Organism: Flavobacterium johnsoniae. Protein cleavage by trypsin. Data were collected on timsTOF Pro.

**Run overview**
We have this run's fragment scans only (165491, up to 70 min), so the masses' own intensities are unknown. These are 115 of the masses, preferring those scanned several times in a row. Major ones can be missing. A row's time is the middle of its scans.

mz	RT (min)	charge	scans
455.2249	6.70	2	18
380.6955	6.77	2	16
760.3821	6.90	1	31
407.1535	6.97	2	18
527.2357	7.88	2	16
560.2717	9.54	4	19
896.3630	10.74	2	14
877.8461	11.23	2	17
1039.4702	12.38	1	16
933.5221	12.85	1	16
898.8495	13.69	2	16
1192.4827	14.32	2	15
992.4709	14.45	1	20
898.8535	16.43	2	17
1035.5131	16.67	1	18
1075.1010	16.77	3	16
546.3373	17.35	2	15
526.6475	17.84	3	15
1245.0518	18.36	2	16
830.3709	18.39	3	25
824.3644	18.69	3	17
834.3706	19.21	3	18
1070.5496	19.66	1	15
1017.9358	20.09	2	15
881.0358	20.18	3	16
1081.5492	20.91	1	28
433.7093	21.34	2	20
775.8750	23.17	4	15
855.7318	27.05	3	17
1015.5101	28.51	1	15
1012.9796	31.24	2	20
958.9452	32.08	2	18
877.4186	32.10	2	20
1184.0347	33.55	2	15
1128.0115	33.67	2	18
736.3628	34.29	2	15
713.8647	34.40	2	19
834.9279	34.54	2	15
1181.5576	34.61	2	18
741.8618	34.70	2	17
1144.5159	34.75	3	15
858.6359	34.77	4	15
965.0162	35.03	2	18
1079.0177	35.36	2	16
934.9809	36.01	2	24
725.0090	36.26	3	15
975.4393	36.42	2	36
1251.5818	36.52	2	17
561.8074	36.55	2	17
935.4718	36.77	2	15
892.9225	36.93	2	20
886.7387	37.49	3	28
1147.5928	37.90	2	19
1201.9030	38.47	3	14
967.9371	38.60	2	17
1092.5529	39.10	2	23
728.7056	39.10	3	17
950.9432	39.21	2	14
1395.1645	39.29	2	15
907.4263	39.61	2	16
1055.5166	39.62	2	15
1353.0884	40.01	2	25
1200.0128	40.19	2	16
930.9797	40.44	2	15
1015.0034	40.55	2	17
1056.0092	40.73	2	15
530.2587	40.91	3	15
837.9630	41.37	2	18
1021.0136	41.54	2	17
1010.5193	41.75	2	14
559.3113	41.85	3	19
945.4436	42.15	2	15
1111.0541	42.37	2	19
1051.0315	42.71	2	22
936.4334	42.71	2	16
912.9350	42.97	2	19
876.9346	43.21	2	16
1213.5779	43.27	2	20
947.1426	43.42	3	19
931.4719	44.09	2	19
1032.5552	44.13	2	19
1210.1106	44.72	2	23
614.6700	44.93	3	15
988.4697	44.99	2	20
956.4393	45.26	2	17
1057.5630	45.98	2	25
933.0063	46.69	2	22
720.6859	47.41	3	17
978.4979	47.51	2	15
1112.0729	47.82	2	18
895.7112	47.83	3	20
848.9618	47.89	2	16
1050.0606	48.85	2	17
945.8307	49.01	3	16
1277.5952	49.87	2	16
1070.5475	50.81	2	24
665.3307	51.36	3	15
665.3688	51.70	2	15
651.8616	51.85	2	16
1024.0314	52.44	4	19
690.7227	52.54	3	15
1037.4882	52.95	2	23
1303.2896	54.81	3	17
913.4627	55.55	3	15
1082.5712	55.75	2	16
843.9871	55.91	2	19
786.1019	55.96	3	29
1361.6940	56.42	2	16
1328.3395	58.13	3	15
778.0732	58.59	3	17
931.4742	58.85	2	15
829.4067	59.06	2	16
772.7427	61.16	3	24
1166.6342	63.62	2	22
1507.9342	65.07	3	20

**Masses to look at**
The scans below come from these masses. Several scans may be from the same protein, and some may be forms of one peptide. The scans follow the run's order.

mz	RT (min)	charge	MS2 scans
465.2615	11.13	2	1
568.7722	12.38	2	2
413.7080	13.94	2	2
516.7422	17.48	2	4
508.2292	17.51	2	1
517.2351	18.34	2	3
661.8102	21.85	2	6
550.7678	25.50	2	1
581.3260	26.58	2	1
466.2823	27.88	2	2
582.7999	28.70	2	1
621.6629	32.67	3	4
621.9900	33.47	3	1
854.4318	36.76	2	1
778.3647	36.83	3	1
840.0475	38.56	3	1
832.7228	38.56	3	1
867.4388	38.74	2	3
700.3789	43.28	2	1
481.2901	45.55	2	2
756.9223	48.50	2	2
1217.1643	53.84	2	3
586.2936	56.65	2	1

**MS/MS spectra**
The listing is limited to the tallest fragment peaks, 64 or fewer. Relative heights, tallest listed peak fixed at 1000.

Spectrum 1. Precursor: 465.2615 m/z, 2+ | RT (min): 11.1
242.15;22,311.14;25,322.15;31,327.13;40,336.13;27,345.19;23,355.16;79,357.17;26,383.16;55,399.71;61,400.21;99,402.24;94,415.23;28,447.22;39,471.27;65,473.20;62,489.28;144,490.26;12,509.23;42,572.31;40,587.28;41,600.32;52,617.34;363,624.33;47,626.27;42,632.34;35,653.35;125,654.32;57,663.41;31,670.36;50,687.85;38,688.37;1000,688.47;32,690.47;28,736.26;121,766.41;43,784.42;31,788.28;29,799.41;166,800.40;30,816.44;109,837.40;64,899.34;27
Labelled peaks:
402.24	y4
489.28	y5
617.34	y6
688.37	y7
816.44	y8
242.15	b2
471.27	y5-H2O
600.32	y6-NH3
670.36	y7-H2O
799.41	y8-NH3
399.71	y8-H2O++
400.21	y8-NH3++
Matches:
1. LQAQSGVAR [0.99]
Protein: UDP-3-O-acylglucosamine N-acyltransferase (lpxD, A0A1M5SPK6)

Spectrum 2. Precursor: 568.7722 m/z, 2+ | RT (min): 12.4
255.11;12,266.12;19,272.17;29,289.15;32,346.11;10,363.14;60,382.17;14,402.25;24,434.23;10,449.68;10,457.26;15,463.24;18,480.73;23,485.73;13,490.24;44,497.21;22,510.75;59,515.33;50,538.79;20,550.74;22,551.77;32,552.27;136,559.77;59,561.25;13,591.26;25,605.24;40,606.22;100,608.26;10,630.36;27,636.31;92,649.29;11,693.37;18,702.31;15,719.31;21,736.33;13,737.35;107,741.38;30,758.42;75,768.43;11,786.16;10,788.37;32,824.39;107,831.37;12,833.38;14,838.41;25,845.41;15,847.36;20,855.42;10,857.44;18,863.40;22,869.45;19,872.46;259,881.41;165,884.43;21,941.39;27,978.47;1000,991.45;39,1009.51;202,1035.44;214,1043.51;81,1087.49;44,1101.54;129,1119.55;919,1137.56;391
Labelled peaks:
272.17	y2
636.31	y5
737.35	y6
824.39	y7
881.41	y8
978.47	y9
702.31	b8
863.40	y8-H2O
480.73	y9-H2O++
382.17	b5-H2O
847.36	b9-H2O
559.77	precursor-H2O++
Matches:
1. TGPGSTNSYPR [0.99]
Protein: TonB-linked outer membrane protein, SusC/RagA family (SAMN05444388_101374, A0A1M5GE35)

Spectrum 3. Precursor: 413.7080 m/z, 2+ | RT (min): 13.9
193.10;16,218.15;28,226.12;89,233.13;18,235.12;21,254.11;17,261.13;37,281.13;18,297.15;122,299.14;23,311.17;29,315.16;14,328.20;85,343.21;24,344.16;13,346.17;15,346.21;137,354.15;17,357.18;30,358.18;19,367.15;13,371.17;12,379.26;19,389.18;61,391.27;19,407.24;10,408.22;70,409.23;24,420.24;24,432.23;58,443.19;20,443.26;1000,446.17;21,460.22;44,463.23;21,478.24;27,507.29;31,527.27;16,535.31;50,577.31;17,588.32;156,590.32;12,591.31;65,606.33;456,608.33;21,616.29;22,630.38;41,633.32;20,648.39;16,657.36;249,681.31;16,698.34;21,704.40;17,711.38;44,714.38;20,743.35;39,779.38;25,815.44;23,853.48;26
Labelled peaks:
218.15	y2
346.21	y3
443.26	y4
606.33	y5
328.20	y3-H2O
193.10	a2
226.12	PQ internal
297.15	PQA internal
389.18	YPQ internal
Matches:
1. GYYPQAK [0.99]
Protein: TonB-linked outer membrane protein, SusC/RagA family (SAMN05444388_101374, A0A1M5GE35)

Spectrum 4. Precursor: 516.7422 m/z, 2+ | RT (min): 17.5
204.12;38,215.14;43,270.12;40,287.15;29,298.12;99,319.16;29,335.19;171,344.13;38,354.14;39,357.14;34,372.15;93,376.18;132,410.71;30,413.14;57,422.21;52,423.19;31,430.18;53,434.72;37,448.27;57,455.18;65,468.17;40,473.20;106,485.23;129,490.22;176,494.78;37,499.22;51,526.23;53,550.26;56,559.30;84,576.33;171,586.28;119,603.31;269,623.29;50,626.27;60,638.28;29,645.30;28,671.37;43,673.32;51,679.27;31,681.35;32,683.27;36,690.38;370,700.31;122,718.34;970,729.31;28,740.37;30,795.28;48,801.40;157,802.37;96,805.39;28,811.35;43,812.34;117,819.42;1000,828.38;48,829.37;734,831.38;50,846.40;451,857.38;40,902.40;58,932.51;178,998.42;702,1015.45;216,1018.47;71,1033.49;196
Labelled peaks:
319.16	y3
376.18	y4
490.22	y5
603.31	y6
718.34	y7
846.40	y8
430.18	b3
473.20	y5-NH3
586.28	y6-NH3
828.38	y8-H2O
829.37	y8-NH3
298.12	b2-NH3
413.14	b3-NH3
526.23	b4-NH3
287.15	a2
Matches:
1. WQDLNGDGK [0.99]
Protein: TonB-linked outer membrane protein, SusC/RagA family (SAMN05444388_101374, A0A1M5GE35)
Probably mixed in: TLENQITSK [z=2] - b2 215.14, y3 335.19, y6 690.38, y7 819.42, y8 932.51

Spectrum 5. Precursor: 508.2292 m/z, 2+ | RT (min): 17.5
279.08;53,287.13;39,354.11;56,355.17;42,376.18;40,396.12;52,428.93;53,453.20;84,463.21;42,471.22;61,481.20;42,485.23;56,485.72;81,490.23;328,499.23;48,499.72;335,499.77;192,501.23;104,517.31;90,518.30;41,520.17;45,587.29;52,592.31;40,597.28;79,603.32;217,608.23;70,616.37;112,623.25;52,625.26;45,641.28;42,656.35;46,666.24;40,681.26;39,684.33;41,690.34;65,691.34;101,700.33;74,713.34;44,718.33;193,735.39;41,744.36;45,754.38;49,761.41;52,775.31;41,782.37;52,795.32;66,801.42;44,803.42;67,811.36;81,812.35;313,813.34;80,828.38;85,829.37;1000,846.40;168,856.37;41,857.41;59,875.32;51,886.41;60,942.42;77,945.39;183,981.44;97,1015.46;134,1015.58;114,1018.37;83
Relative to scan 4, this peptide measures about 17.03 Da lighter. The peaks in common include that scan's y4, y5, y6 and y7. Moved by the same mass: scan 4's y8 to 829.37.
Labelled peaks:
376.18	y4
490.23	y5
603.32	y6
718.33	y7
829.37	y8
700.33	y7-H2O
811.36	y8-H2O
812.35	y8-NH3
396.12	b3-NH3
623.25	b5-NH3
499.23	precursor-H2O++
499.72	precursor-NH3++
1015.46	precursor
Matches:
1. WQ[-17.0265]DLNGDGK [0.70]
2. other [0.30]
Protein: TonB-linked outer membrane protein, SusC/RagA family (SAMN05444388_101374, A0A1M5GE35), if the peptide is right

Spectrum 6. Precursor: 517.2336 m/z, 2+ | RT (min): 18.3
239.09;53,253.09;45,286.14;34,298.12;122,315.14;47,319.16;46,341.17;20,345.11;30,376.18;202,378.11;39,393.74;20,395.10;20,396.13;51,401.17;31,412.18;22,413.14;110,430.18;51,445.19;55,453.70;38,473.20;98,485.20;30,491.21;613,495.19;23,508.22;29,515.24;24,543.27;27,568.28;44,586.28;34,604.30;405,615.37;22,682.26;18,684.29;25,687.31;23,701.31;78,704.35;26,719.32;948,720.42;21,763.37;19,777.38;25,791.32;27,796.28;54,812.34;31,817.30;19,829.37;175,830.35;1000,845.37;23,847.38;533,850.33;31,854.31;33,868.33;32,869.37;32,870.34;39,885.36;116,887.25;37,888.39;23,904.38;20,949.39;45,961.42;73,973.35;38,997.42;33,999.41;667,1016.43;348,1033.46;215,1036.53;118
Relative to scan 4, the neutral mass is about 0.98 Da heavier. Recurring here: scan 4's y3 and y4. Moved by the same mass: scan 4's y5 to 491.21, y6 to 604.30, y7 to 719.32, y8 to 847.38.
Labelled peaks:
319.16	y3
376.18	y4
491.21	y5
604.30	y6
719.32	y7
847.38	y8
315.14	b2
473.20	y5-H2O
586.28	y6-H2O
701.31	y7-H2O
829.37	y8-H2O
830.35	y8-NH3
298.12	b2-NH3
413.14	b3-NH3
508.22	precursor-H2O++
1033.46	precursor
345.11	N[+0.9840]GDG internal
401.17	DLN[+0.9840]G internal
Matches:
1. WQDLN[+0.9840]GDGK [0.99]
Protein: TonB-linked outer membrane protein, SusC/RagA family (SAMN05444388_101374, A0A1M5GE35)

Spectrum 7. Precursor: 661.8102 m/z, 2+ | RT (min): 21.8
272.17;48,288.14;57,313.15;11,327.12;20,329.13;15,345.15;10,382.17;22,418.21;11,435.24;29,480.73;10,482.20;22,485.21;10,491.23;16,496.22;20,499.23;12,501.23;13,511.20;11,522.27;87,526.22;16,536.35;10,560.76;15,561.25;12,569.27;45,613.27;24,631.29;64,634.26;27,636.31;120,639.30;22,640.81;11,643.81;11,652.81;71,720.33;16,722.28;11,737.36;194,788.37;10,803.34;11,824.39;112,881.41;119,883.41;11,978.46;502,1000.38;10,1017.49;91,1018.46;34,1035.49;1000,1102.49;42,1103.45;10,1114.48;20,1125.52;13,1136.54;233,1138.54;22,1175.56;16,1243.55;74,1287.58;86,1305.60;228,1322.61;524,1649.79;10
Against scan 2, this peptide measures about 186.08 Da heavier. The peaks in common include scan 2's y2, y5, y6, y7, y8 and y9.
Labelled peaks:
272.17	y2
435.24	y3
522.27	y4
636.31	y5
737.36	y6
824.39	y7
881.41	y8
978.46	y9
1035.49	y10
1136.54	y11
288.14	b2
345.15	b3
499.23	b5
418.21	y3-NH3
720.33	y6-NH3
480.73	y9-H2O++
1017.49	y10-H2O
1018.46	y10-NH3
652.81	precursor-H2O++
1322.61	precursor
313.15	TGPG internal
Matches:
1. WTGPGSTNSYPR [0.99]
Protein: TonB-linked outer membrane protein, SusC/RagA family (SAMN05444388_101374, A0A1M5GE35)

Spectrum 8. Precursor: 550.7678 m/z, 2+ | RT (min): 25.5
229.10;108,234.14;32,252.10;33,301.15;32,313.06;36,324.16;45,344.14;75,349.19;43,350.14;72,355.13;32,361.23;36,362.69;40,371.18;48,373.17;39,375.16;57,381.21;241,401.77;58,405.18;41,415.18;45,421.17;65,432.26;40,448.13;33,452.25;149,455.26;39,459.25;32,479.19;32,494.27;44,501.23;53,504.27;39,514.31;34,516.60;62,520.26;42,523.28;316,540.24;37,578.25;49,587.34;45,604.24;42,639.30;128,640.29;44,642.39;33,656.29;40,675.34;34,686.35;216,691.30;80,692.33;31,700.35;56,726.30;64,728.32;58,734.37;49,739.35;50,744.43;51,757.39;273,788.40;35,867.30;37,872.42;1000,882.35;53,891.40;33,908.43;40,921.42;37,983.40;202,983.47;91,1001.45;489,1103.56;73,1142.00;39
Labelled peaks:
234.14	y2
381.21	y3
452.25	y4
523.28	y5
686.35	y6
757.39	y7
872.42	y8
1001.45	y9
501.23	y9++
344.14	b3
415.18	b4
578.25	b5
983.47	y9-H2O
Matches:
1. VEDAYAAFSK [0.99]
Protein: UDP-3-O-acylglucosamine N-acyltransferase (lpxD, A0A1M5SPK6)

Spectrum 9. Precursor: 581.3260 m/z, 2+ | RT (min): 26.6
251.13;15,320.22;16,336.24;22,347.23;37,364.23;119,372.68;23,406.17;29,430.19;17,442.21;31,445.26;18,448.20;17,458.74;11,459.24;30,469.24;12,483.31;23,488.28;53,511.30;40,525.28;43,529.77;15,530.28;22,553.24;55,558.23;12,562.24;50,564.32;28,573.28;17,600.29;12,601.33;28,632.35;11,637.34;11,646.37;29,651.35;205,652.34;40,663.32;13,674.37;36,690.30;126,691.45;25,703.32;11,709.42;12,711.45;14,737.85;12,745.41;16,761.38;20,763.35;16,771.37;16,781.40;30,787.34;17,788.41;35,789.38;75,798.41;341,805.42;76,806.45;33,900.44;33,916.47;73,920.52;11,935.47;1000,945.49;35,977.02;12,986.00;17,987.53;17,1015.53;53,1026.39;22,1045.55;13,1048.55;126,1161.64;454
Labelled peaks:
488.28	y4
651.35	y5
798.41	y6
935.47	y7
1048.55	y8
364.23	b3
511.30	b4
674.37	b5
788.41	b6
916.47	b7
458.74	b7++
1015.53	b8
781.40	y6-NH3
336.24	a3
483.31	a4
646.37	a5
1161.64	precursor
448.20	HFY internal
553.24	FYNQ internal
562.24	HFYN internal
Matches:
1. LLHFYNQVK [0.99]
Protein: UDP-3-O-acylglucosamine N-acyltransferase (lpxD, A0A1M5SPK6)

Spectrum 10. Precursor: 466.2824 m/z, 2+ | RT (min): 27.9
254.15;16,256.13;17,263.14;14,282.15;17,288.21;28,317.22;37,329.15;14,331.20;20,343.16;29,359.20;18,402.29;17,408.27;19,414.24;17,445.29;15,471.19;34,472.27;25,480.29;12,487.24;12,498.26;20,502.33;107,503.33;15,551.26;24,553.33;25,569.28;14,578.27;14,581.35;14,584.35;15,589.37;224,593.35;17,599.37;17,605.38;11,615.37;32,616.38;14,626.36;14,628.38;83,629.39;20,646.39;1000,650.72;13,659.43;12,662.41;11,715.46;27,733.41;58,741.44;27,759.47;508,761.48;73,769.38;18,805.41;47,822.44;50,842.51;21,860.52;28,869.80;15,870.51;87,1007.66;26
Labelled peaks:
288.21	y2
502.33	y4
589.37	y5
646.39	y6
759.47	y7
860.52	y8
628.38	y6-H2O
842.51	y8-H2O
626.36	b7-H2O
Matches:
1. ATLGSTIIR [0.99]
Protein: UDP-3-O-acylglucosamine N-acyltransferase (lpxD, A0A1M5SPK6)

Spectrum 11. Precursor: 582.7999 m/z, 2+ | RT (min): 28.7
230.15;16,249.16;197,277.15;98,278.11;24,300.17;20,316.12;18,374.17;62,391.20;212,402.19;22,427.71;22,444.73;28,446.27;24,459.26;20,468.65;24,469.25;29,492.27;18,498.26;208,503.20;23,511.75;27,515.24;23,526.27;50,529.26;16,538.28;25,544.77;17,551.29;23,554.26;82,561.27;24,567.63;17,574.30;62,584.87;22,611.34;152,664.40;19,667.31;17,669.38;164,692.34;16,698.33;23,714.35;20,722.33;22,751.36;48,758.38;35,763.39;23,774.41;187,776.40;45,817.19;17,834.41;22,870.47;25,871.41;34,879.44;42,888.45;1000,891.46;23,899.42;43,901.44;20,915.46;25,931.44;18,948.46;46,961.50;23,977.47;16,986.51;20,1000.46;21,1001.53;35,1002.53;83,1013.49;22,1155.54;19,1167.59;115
Labelled peaks:
498.26	y4
611.34	y5
774.41	y6
888.45	y7
444.73	y7++
1001.53	y8
277.15	b2
391.20	b3
554.26	b4
230.15	y2-H2O
492.27	y8-H2O++
374.17	b3-NH3
899.42	b7-H2O
249.16	a2
526.27	a4
Matches:
1. YINYIYSTK [0.99]
Protein: UDP-3-O-acylglucosamine N-acyltransferase (lpxD, A0A1M5SPK6)

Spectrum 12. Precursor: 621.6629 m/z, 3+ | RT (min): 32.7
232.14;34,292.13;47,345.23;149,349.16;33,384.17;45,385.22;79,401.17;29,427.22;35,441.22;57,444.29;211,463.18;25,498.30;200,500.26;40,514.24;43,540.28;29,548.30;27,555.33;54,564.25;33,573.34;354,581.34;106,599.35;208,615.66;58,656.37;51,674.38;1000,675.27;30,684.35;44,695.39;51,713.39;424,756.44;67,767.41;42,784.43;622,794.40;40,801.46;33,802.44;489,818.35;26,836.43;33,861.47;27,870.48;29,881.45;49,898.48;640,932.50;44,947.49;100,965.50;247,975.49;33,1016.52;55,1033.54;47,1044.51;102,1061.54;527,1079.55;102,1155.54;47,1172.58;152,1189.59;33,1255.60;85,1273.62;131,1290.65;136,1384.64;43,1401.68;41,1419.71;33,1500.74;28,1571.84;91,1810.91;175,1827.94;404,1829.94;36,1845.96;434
Labelled peaks:
345.23	y3
444.29	y4
573.34	y5
674.38	y6
802.44	y7
965.50	y8
1079.55	y9
540.28	y9++
385.22	b3
498.30	b4
599.35	b5
713.39	b6
784.43	b7
898.48	b8
1061.54	b9
1189.59	b10
1290.65	b11
555.33	y5-H2O
656.37	y6-H2O
947.49	y8-H2O
581.34	b5-H2O
695.39	b6-H2O
767.41	b7-NH3
881.45	b8-NH3
1044.51	b9-NH3
1172.58	b10-NH3
1273.62	b11-NH3
1401.68	b12-H2O
1500.74	b13-H2O
836.43	b15-NH3++
756.44	a7
870.48	a8
1033.54	a9
615.66	precursor-H2O+++
292.13	YQ internal
Matches:
1. RLDITNANYQTEVLGR [0.99]
Protein: TonB-linked outer membrane protein, SusC/RagA family (SAMN05444388_101374, A0A1M5GE35)

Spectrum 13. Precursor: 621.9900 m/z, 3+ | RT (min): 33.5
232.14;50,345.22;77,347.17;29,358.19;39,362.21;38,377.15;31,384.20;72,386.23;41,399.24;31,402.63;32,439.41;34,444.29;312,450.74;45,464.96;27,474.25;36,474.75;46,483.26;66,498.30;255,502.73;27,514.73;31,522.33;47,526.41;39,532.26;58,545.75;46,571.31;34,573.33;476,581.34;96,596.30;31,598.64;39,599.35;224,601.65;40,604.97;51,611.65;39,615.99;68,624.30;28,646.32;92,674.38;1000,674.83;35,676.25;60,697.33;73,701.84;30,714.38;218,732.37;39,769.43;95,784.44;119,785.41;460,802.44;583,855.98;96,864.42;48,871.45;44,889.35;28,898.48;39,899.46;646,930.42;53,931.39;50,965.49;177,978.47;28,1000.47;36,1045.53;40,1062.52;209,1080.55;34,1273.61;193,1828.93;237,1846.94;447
Compared with scan 12, the neutral mass is about 0.98 Da heavier. Shared peaks include scan 12's b4, b5, y4, y5, y6 and y7. Shifted by that mass: scan 12's b6 to 714.38, b7 to 785.41, b8 to 899.46, b9 to 1062.52.
Labelled peaks:
232.14	y2
444.29	y4
573.33	y5
674.38	y6
802.44	y7
483.26	y8++
532.26	y14+++
498.30	b4
599.35	b5
714.38	b6
785.41	b7
899.46	b8
1062.52	b9
646.32	b11++
784.44	y7-H2O
474.25	y8-H2O++
474.75	y8-NH3++
624.30	y11-H2O++
674.83	y12-H2O++
581.34	b5-H2O
1273.61	b11-H2O
615.99	precursor-H2O+++
Matches:
1. RLDITN[+0.9840]ANYQTEVLGR [0.98]
Protein: TonB-linked outer membrane protein, SusC/RagA family (SAMN05444388_101374, A0A1M5GE35)

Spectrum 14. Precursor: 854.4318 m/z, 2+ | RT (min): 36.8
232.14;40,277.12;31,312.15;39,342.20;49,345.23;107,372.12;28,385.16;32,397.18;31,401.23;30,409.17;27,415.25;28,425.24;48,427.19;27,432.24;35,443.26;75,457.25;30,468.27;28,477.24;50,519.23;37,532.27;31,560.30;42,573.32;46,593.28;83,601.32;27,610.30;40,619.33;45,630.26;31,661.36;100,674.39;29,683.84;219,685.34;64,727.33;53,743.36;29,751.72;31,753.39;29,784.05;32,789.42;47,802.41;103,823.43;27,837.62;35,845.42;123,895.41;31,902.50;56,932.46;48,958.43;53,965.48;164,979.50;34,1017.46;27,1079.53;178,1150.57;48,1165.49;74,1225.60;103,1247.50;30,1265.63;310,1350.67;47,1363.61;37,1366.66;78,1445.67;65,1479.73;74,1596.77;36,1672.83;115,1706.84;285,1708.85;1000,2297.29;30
Relative to scan 13, this peptide measures about 156.10 Da lighter. The peaks in common include scan 13's y2 and y6. Moved by the same mass: scan 13's b4 to 342.20 (b3 here), b5 to 443.26 (b4 here), b8 to 743.36 (b7 here).
Labelled peaks:
232.14	y2
345.23	y3
674.39	y6
1079.53	y9
1150.57	y10
1265.63	y11
1366.66	y12
683.84	y12++
1479.73	y13
342.20	b3
443.26	b4
743.36	b7
425.24	b4-H2O
1017.46	b9-NH3
845.42	precursor-H2O++
Matches:
1. LDITN[+0.9840]ANYQTEVLGR [0.95]
2. LDITNAN[+0.9840]YQTEVLGR [0.05]
Protein: TonB-linked outer membrane protein, SusC/RagA family (SAMN05444388_101374, A0A1M5GE35)

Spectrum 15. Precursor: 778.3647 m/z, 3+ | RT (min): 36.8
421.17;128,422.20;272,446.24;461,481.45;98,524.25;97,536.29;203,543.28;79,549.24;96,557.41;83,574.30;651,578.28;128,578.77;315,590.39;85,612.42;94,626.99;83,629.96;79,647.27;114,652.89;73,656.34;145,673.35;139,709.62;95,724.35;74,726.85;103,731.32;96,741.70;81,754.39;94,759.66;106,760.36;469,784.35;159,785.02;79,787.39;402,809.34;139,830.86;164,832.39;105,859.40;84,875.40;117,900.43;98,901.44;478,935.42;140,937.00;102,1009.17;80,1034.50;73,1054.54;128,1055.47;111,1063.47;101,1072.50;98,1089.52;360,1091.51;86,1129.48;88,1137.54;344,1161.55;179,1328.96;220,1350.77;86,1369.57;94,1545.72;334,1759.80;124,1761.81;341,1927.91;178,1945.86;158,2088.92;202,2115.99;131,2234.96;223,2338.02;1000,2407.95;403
Labelled peaks:
446.24	y4
574.30	y5
787.39	y7
901.44	y8
1089.52	y10
421.17	b4
647.27	b6
760.36	b7
1072.50	b11
1759.80	b18
656.34	y6-NH3
Matches:
1. TGFDPEIGGPTTAGMNNVQGVDR [0.90]
Protein: TonB-linked outer membrane protein, SusC/RagA family (SAMN05444388_101374, A0A1M5GE35)

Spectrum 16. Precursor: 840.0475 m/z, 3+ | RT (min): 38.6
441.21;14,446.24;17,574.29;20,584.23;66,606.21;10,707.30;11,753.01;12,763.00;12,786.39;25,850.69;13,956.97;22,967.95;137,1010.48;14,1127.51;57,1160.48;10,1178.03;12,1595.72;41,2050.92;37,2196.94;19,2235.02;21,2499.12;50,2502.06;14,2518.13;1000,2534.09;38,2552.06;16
Labelled peaks:
967.95	y19++
1127.51	y22++
1178.03	y23++
584.23	b5
1595.72	b16
2050.92	b20
2518.13	precursor
Matches:
1. YTGFDPEIGGPTTAGMNNVQGVDR plus a sodium ion in place of a proton (+21.982 Da), site not determined [0.40]
2. other [0.60]
Protein: TonB-linked outer membrane protein, SusC/RagA family (SAMN05444388_101374, A0A1M5GE35), if the peptide is right

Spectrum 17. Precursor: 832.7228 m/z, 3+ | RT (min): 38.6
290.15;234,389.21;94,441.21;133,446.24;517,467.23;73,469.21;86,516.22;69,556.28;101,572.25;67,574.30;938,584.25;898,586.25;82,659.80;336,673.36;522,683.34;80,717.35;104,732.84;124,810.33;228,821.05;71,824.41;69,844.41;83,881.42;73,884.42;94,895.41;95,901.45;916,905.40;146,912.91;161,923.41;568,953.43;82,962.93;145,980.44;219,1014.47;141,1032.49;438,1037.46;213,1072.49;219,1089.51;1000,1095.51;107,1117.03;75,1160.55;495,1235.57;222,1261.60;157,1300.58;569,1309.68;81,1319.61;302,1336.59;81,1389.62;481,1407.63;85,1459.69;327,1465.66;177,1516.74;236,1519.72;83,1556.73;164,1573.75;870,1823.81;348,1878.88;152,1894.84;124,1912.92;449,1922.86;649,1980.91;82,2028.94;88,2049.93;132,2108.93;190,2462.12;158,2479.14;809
Against scan 15, this peptide measures about 163.07 Da heavier. Shared peaks include scan 15's y4, y5, y8 and y10. Shifted by that mass: that scan's b7 to 923.41 (b8 here), b11 to 1235.57 (b12 here), b18 to 1922.86 (b19 here).
Labelled peaks:
290.15	y2
389.21	y3
446.24	y4
574.30	y5
673.36	y6
901.45	y8
1032.49	y9
1089.51	y10
1160.55	y11
1261.60	y12
1459.69	y14
1516.74	y15
1573.75	y16
1912.92	y19
1014.47	y20++
469.21	b4
810.33	b7
923.41	b8
980.44	b9
1037.46	b10
1235.57	b12
1336.59	b13
1407.63	b14
1823.81	b18
1922.86	b19
556.28	y5-H2O
884.42	y8-NH3
1072.49	y10-NH3
1556.73	y16-NH3
905.40	b8-H2O
1389.62	b14-H2O
441.21	a4
895.41	a8
Matches:
1. YTGFDPEIGGPTTAGMNNVQGVDR [0.99]
Protein: TonB-linked outer membrane protein, SusC/RagA family (SAMN05444388_101374, A0A1M5GE35)

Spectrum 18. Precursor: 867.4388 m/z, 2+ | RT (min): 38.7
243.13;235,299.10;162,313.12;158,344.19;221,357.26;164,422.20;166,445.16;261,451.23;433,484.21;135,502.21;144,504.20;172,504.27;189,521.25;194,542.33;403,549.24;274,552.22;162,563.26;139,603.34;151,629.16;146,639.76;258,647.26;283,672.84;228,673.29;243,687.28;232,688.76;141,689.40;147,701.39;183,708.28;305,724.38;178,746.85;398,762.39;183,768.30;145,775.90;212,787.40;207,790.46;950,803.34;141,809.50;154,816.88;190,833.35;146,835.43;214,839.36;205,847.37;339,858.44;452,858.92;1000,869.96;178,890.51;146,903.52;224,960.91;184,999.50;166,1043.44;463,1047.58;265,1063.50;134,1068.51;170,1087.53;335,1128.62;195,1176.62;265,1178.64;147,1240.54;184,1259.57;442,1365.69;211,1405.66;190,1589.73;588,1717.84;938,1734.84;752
Labelled peaks:
542.33	y5
689.40	y6
903.52	y8
1047.58	y10
1176.62	y11
243.13	b2
687.28	b6
672.84	y13-H2O++
858.44	precursor-H2O++
858.92	precursor-NH3++
445.16	EEGE internal
Matches:
1. IEEGEEGSLTFLANPK [0.90]
Protein: UDP-3-O-acylglucosamine N-acyltransferase (lpxD, A0A1M5SPK6)

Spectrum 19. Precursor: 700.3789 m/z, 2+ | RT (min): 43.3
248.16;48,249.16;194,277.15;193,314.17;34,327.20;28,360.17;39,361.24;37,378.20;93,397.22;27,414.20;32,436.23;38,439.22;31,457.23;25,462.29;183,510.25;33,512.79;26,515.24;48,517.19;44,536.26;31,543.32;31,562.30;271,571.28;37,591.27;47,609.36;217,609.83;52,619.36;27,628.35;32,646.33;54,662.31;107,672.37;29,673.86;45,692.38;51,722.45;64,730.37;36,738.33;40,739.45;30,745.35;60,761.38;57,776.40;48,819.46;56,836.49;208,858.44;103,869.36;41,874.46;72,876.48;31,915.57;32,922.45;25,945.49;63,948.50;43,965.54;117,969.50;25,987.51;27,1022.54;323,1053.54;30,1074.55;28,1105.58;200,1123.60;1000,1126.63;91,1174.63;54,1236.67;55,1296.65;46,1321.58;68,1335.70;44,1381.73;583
Labelled peaks:
248.16	y2
361.24	y3
462.29	y4
609.36	y5
722.45	y6
836.49	y7
965.54	y8
1022.54	y9
1123.60	y10
562.30	y10++
1236.67	y11
378.20	b3
819.46	y7-NH3
948.50	y8-NH3
1105.58	y10-H2O
609.83	y11-H2O++
249.16	a2
414.20	GENL internal
Matches:
1. YLTGENLFTITK [0.99]
Protein: TonB-linked outer membrane protein, SusC/RagA family (SAMN05444388_101374, A0A1M5GE35)

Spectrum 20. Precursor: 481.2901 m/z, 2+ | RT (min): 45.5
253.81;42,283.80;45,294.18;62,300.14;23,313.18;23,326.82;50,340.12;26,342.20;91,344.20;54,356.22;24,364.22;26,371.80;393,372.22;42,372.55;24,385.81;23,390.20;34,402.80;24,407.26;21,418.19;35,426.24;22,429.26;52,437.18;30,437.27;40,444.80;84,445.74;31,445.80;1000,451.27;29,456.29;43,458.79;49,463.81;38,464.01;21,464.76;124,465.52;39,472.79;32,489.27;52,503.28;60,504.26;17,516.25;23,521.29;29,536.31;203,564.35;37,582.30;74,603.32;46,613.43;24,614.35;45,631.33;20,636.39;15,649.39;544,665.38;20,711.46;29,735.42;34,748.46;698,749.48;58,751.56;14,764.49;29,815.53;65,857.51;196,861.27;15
Labelled peaks:
294.18	y2
407.26	y3
536.31	y4
649.39	y5
748.46	y6
313.18	b3
503.28	LELF internal
Matches:
1. NVVLELFK [0.99]
Protein: Uncharacterized protein (Fjoh_4371, A5FBP5)

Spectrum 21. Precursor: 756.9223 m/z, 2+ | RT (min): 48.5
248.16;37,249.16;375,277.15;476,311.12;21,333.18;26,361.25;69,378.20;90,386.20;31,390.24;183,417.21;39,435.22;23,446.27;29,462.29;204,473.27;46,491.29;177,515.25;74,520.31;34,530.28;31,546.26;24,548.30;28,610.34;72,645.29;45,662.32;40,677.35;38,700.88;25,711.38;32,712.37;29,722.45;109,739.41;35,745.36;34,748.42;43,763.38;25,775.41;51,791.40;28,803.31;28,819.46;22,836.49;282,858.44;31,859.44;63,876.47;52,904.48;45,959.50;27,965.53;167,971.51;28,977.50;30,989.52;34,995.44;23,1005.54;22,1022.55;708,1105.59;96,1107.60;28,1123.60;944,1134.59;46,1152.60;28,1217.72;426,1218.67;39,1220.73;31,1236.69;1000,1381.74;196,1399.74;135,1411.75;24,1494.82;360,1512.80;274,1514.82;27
Relative to scan 19, the neutral mass is about 113.09 Da heavier. The peaks in common include scan 19's y3, y4, y6, y7, y8, y9, y10 and y11. Shifted by that mass: scan 19's b3 to 491.29 (b4 here).
Labelled peaks:
248.16	y2
361.25	y3
462.29	y4
722.45	y6
836.49	y7
965.53	y8
1022.55	y9
1123.60	y10
1236.69	y11
1399.74	y12
277.15	b2
390.24	b3
491.29	b4
677.35	b6
791.40	b7
904.48	b8
1152.60	b10
819.46	y7-NH3
1105.59	y10-H2O
1218.67	y11-H2O
1381.74	y12-H2O
473.27	b4-H2O
1134.59	b10-H2O
249.16	a2
378.20	YLT internal
435.22	YLTG internal
Matches:
1. LYLTGENLFTITK [0.99]
Protein: TonB-linked outer membrane protein, SusC/RagA family (SAMN05444388_101374, A0A1M5GE35)

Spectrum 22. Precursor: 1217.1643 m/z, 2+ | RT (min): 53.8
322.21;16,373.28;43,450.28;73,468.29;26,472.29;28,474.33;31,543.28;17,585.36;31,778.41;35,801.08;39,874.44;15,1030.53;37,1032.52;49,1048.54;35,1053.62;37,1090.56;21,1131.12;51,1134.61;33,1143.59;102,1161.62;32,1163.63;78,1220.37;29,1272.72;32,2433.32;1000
Labelled peaks:
373.28	y3
474.33	y4
1272.72	y11
1131.12	y20++
585.36	b6
1048.54	b10
1161.62	b11
468.29	b5-H2O
1030.53	b10-H2O
1143.59	b11-H2O
2433.32	precursor
Matches:
1. ATVTIVNDSFIPEQEITTTLIK [0.90]
Protein: UDP-3-O-acylglucosamine N-acyltransferase (lpxD, A0A1M5SPK6)

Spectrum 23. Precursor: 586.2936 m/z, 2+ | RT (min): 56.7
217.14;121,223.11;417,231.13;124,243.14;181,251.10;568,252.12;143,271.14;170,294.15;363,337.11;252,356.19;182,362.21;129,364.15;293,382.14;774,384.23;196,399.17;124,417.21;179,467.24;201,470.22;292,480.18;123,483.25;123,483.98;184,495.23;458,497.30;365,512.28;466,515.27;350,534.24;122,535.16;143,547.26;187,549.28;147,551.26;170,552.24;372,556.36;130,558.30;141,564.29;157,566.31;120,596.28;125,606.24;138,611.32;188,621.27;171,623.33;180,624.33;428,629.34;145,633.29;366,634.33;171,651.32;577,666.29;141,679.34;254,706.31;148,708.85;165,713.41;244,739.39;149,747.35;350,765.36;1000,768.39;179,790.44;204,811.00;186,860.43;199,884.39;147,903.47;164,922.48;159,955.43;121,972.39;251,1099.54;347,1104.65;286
Labelled peaks:
294.15	y2
790.44	y7
251.10	b2
382.14	b3
495.23	b4
552.24	b5
651.32	b6
765.36	b7
534.24	b5-H2O
747.35	b7-H2O
860.43	b8-H2O
223.11	a2
467.24	a4
Matches:
1. SYMLGVNLQF [0.99]
Protein: TonB-linked outer membrane protein, SusC/RagA family (SAMN05444388_101374, A0A1M5GE35)

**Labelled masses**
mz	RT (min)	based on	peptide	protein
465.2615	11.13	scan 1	LQAQSGVAR	lpxD
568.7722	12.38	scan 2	TGPGSTNSYPR	TonB-linked outer membrane protein, SusC/RagA family (A0A1M5GE35)
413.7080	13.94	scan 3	GYYPQAK	TonB-linked outer membrane protein, SusC/RagA family (A0A1M5GE35)
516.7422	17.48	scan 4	WQDLNGDGK	TonB-linked outer membrane protein, SusC/RagA family (A0A1M5GE35)
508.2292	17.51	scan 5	WQ[-17.0265]DLNGDGK (uncertain)	TonB-linked outer membrane protein, SusC/RagA family (A0A1M5GE35), if the peptide is right
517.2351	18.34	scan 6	WQDLN[+0.9840]GDGK	TonB-linked outer membrane protein, SusC/RagA family (A0A1M5GE35)
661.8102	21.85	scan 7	WTGPGSTNSYPR	TonB-linked outer membrane protein, SusC/RagA family (A0A1M5GE35)
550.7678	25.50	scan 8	VEDAYAAFSK	lpxD
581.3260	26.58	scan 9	LLHFYNQVK	lpxD
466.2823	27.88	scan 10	ATLGSTIIR	lpxD
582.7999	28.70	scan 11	YINYIYSTK	lpxD
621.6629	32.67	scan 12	RLDITNANYQTEVLGR	TonB-linked outer membrane protein, SusC/RagA family (A0A1M5GE35)
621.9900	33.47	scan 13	RLDITN[+0.9840]ANYQTEVLGR	TonB-linked outer membrane protein, SusC/RagA family (A0A1M5GE35)
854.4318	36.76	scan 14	LDITN[+0.9840]ANYQTEVLGR (site uncertain)	TonB-linked outer membrane protein, SusC/RagA family (A0A1M5GE35)
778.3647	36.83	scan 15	TGFDPEIGGPTTAGMNNVQGVDR	TonB-linked outer membrane protein, SusC/RagA family (A0A1M5GE35)
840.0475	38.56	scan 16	YTGFDPEIGGPTTAGMNNVQGVDR with a sodium ion in place of a proton (+21.982 Da) (unlocalised) (only a guess)	TonB-linked outer membrane protein, SusC/RagA family (A0A1M5GE35), if the peptide is right
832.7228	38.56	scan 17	YTGFDPEIGGPTTAGMNNVQGVDR	TonB-linked outer membrane protein, SusC/RagA family (A0A1M5GE35)
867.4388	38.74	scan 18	IEEGEEGSLTFLANPK	lpxD
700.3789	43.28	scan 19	YLTGENLFTITK	TonB-linked outer membrane protein, SusC/RagA family (A0A1M5GE35)
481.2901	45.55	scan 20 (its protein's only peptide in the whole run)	NVVLELFK	Uncharacterized protein (A5FBP5) (rests on one peptide)
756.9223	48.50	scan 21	LYLTGENLFTITK	TonB-linked outer membrane protein, SusC/RagA family (A0A1M5GE35)
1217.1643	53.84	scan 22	ATVTIVNDSFIPEQEITTTLIK	lpxD
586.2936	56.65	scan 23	SYMLGVNLQF	TonB-linked outer membrane protein, SusC/RagA family (A0A1M5GE35)

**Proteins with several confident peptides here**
- Scans 1, 8, 9, 10, 11, 18 and 22: 7 peptides of UDP-3-O-acylglucosamine N-acyltransferase (lpxD, A0A1M5SPK6). These scans cover residues 30-95, 220-228 and 287-295 of its 347 residues.
- Scans 2, 3, 4, 6, 7, 12, 13, 14, 15, 17, 19, 21 and 23: 11 peptides of TonB-linked outer membrane protein, SusC/RagA family (SAMN05444388_101374, A0A1M5GE35). These scans cover residues 862-870, 919-946 and 996-1049 of its 1049 residues. Scans 5 and 16 may belong here too.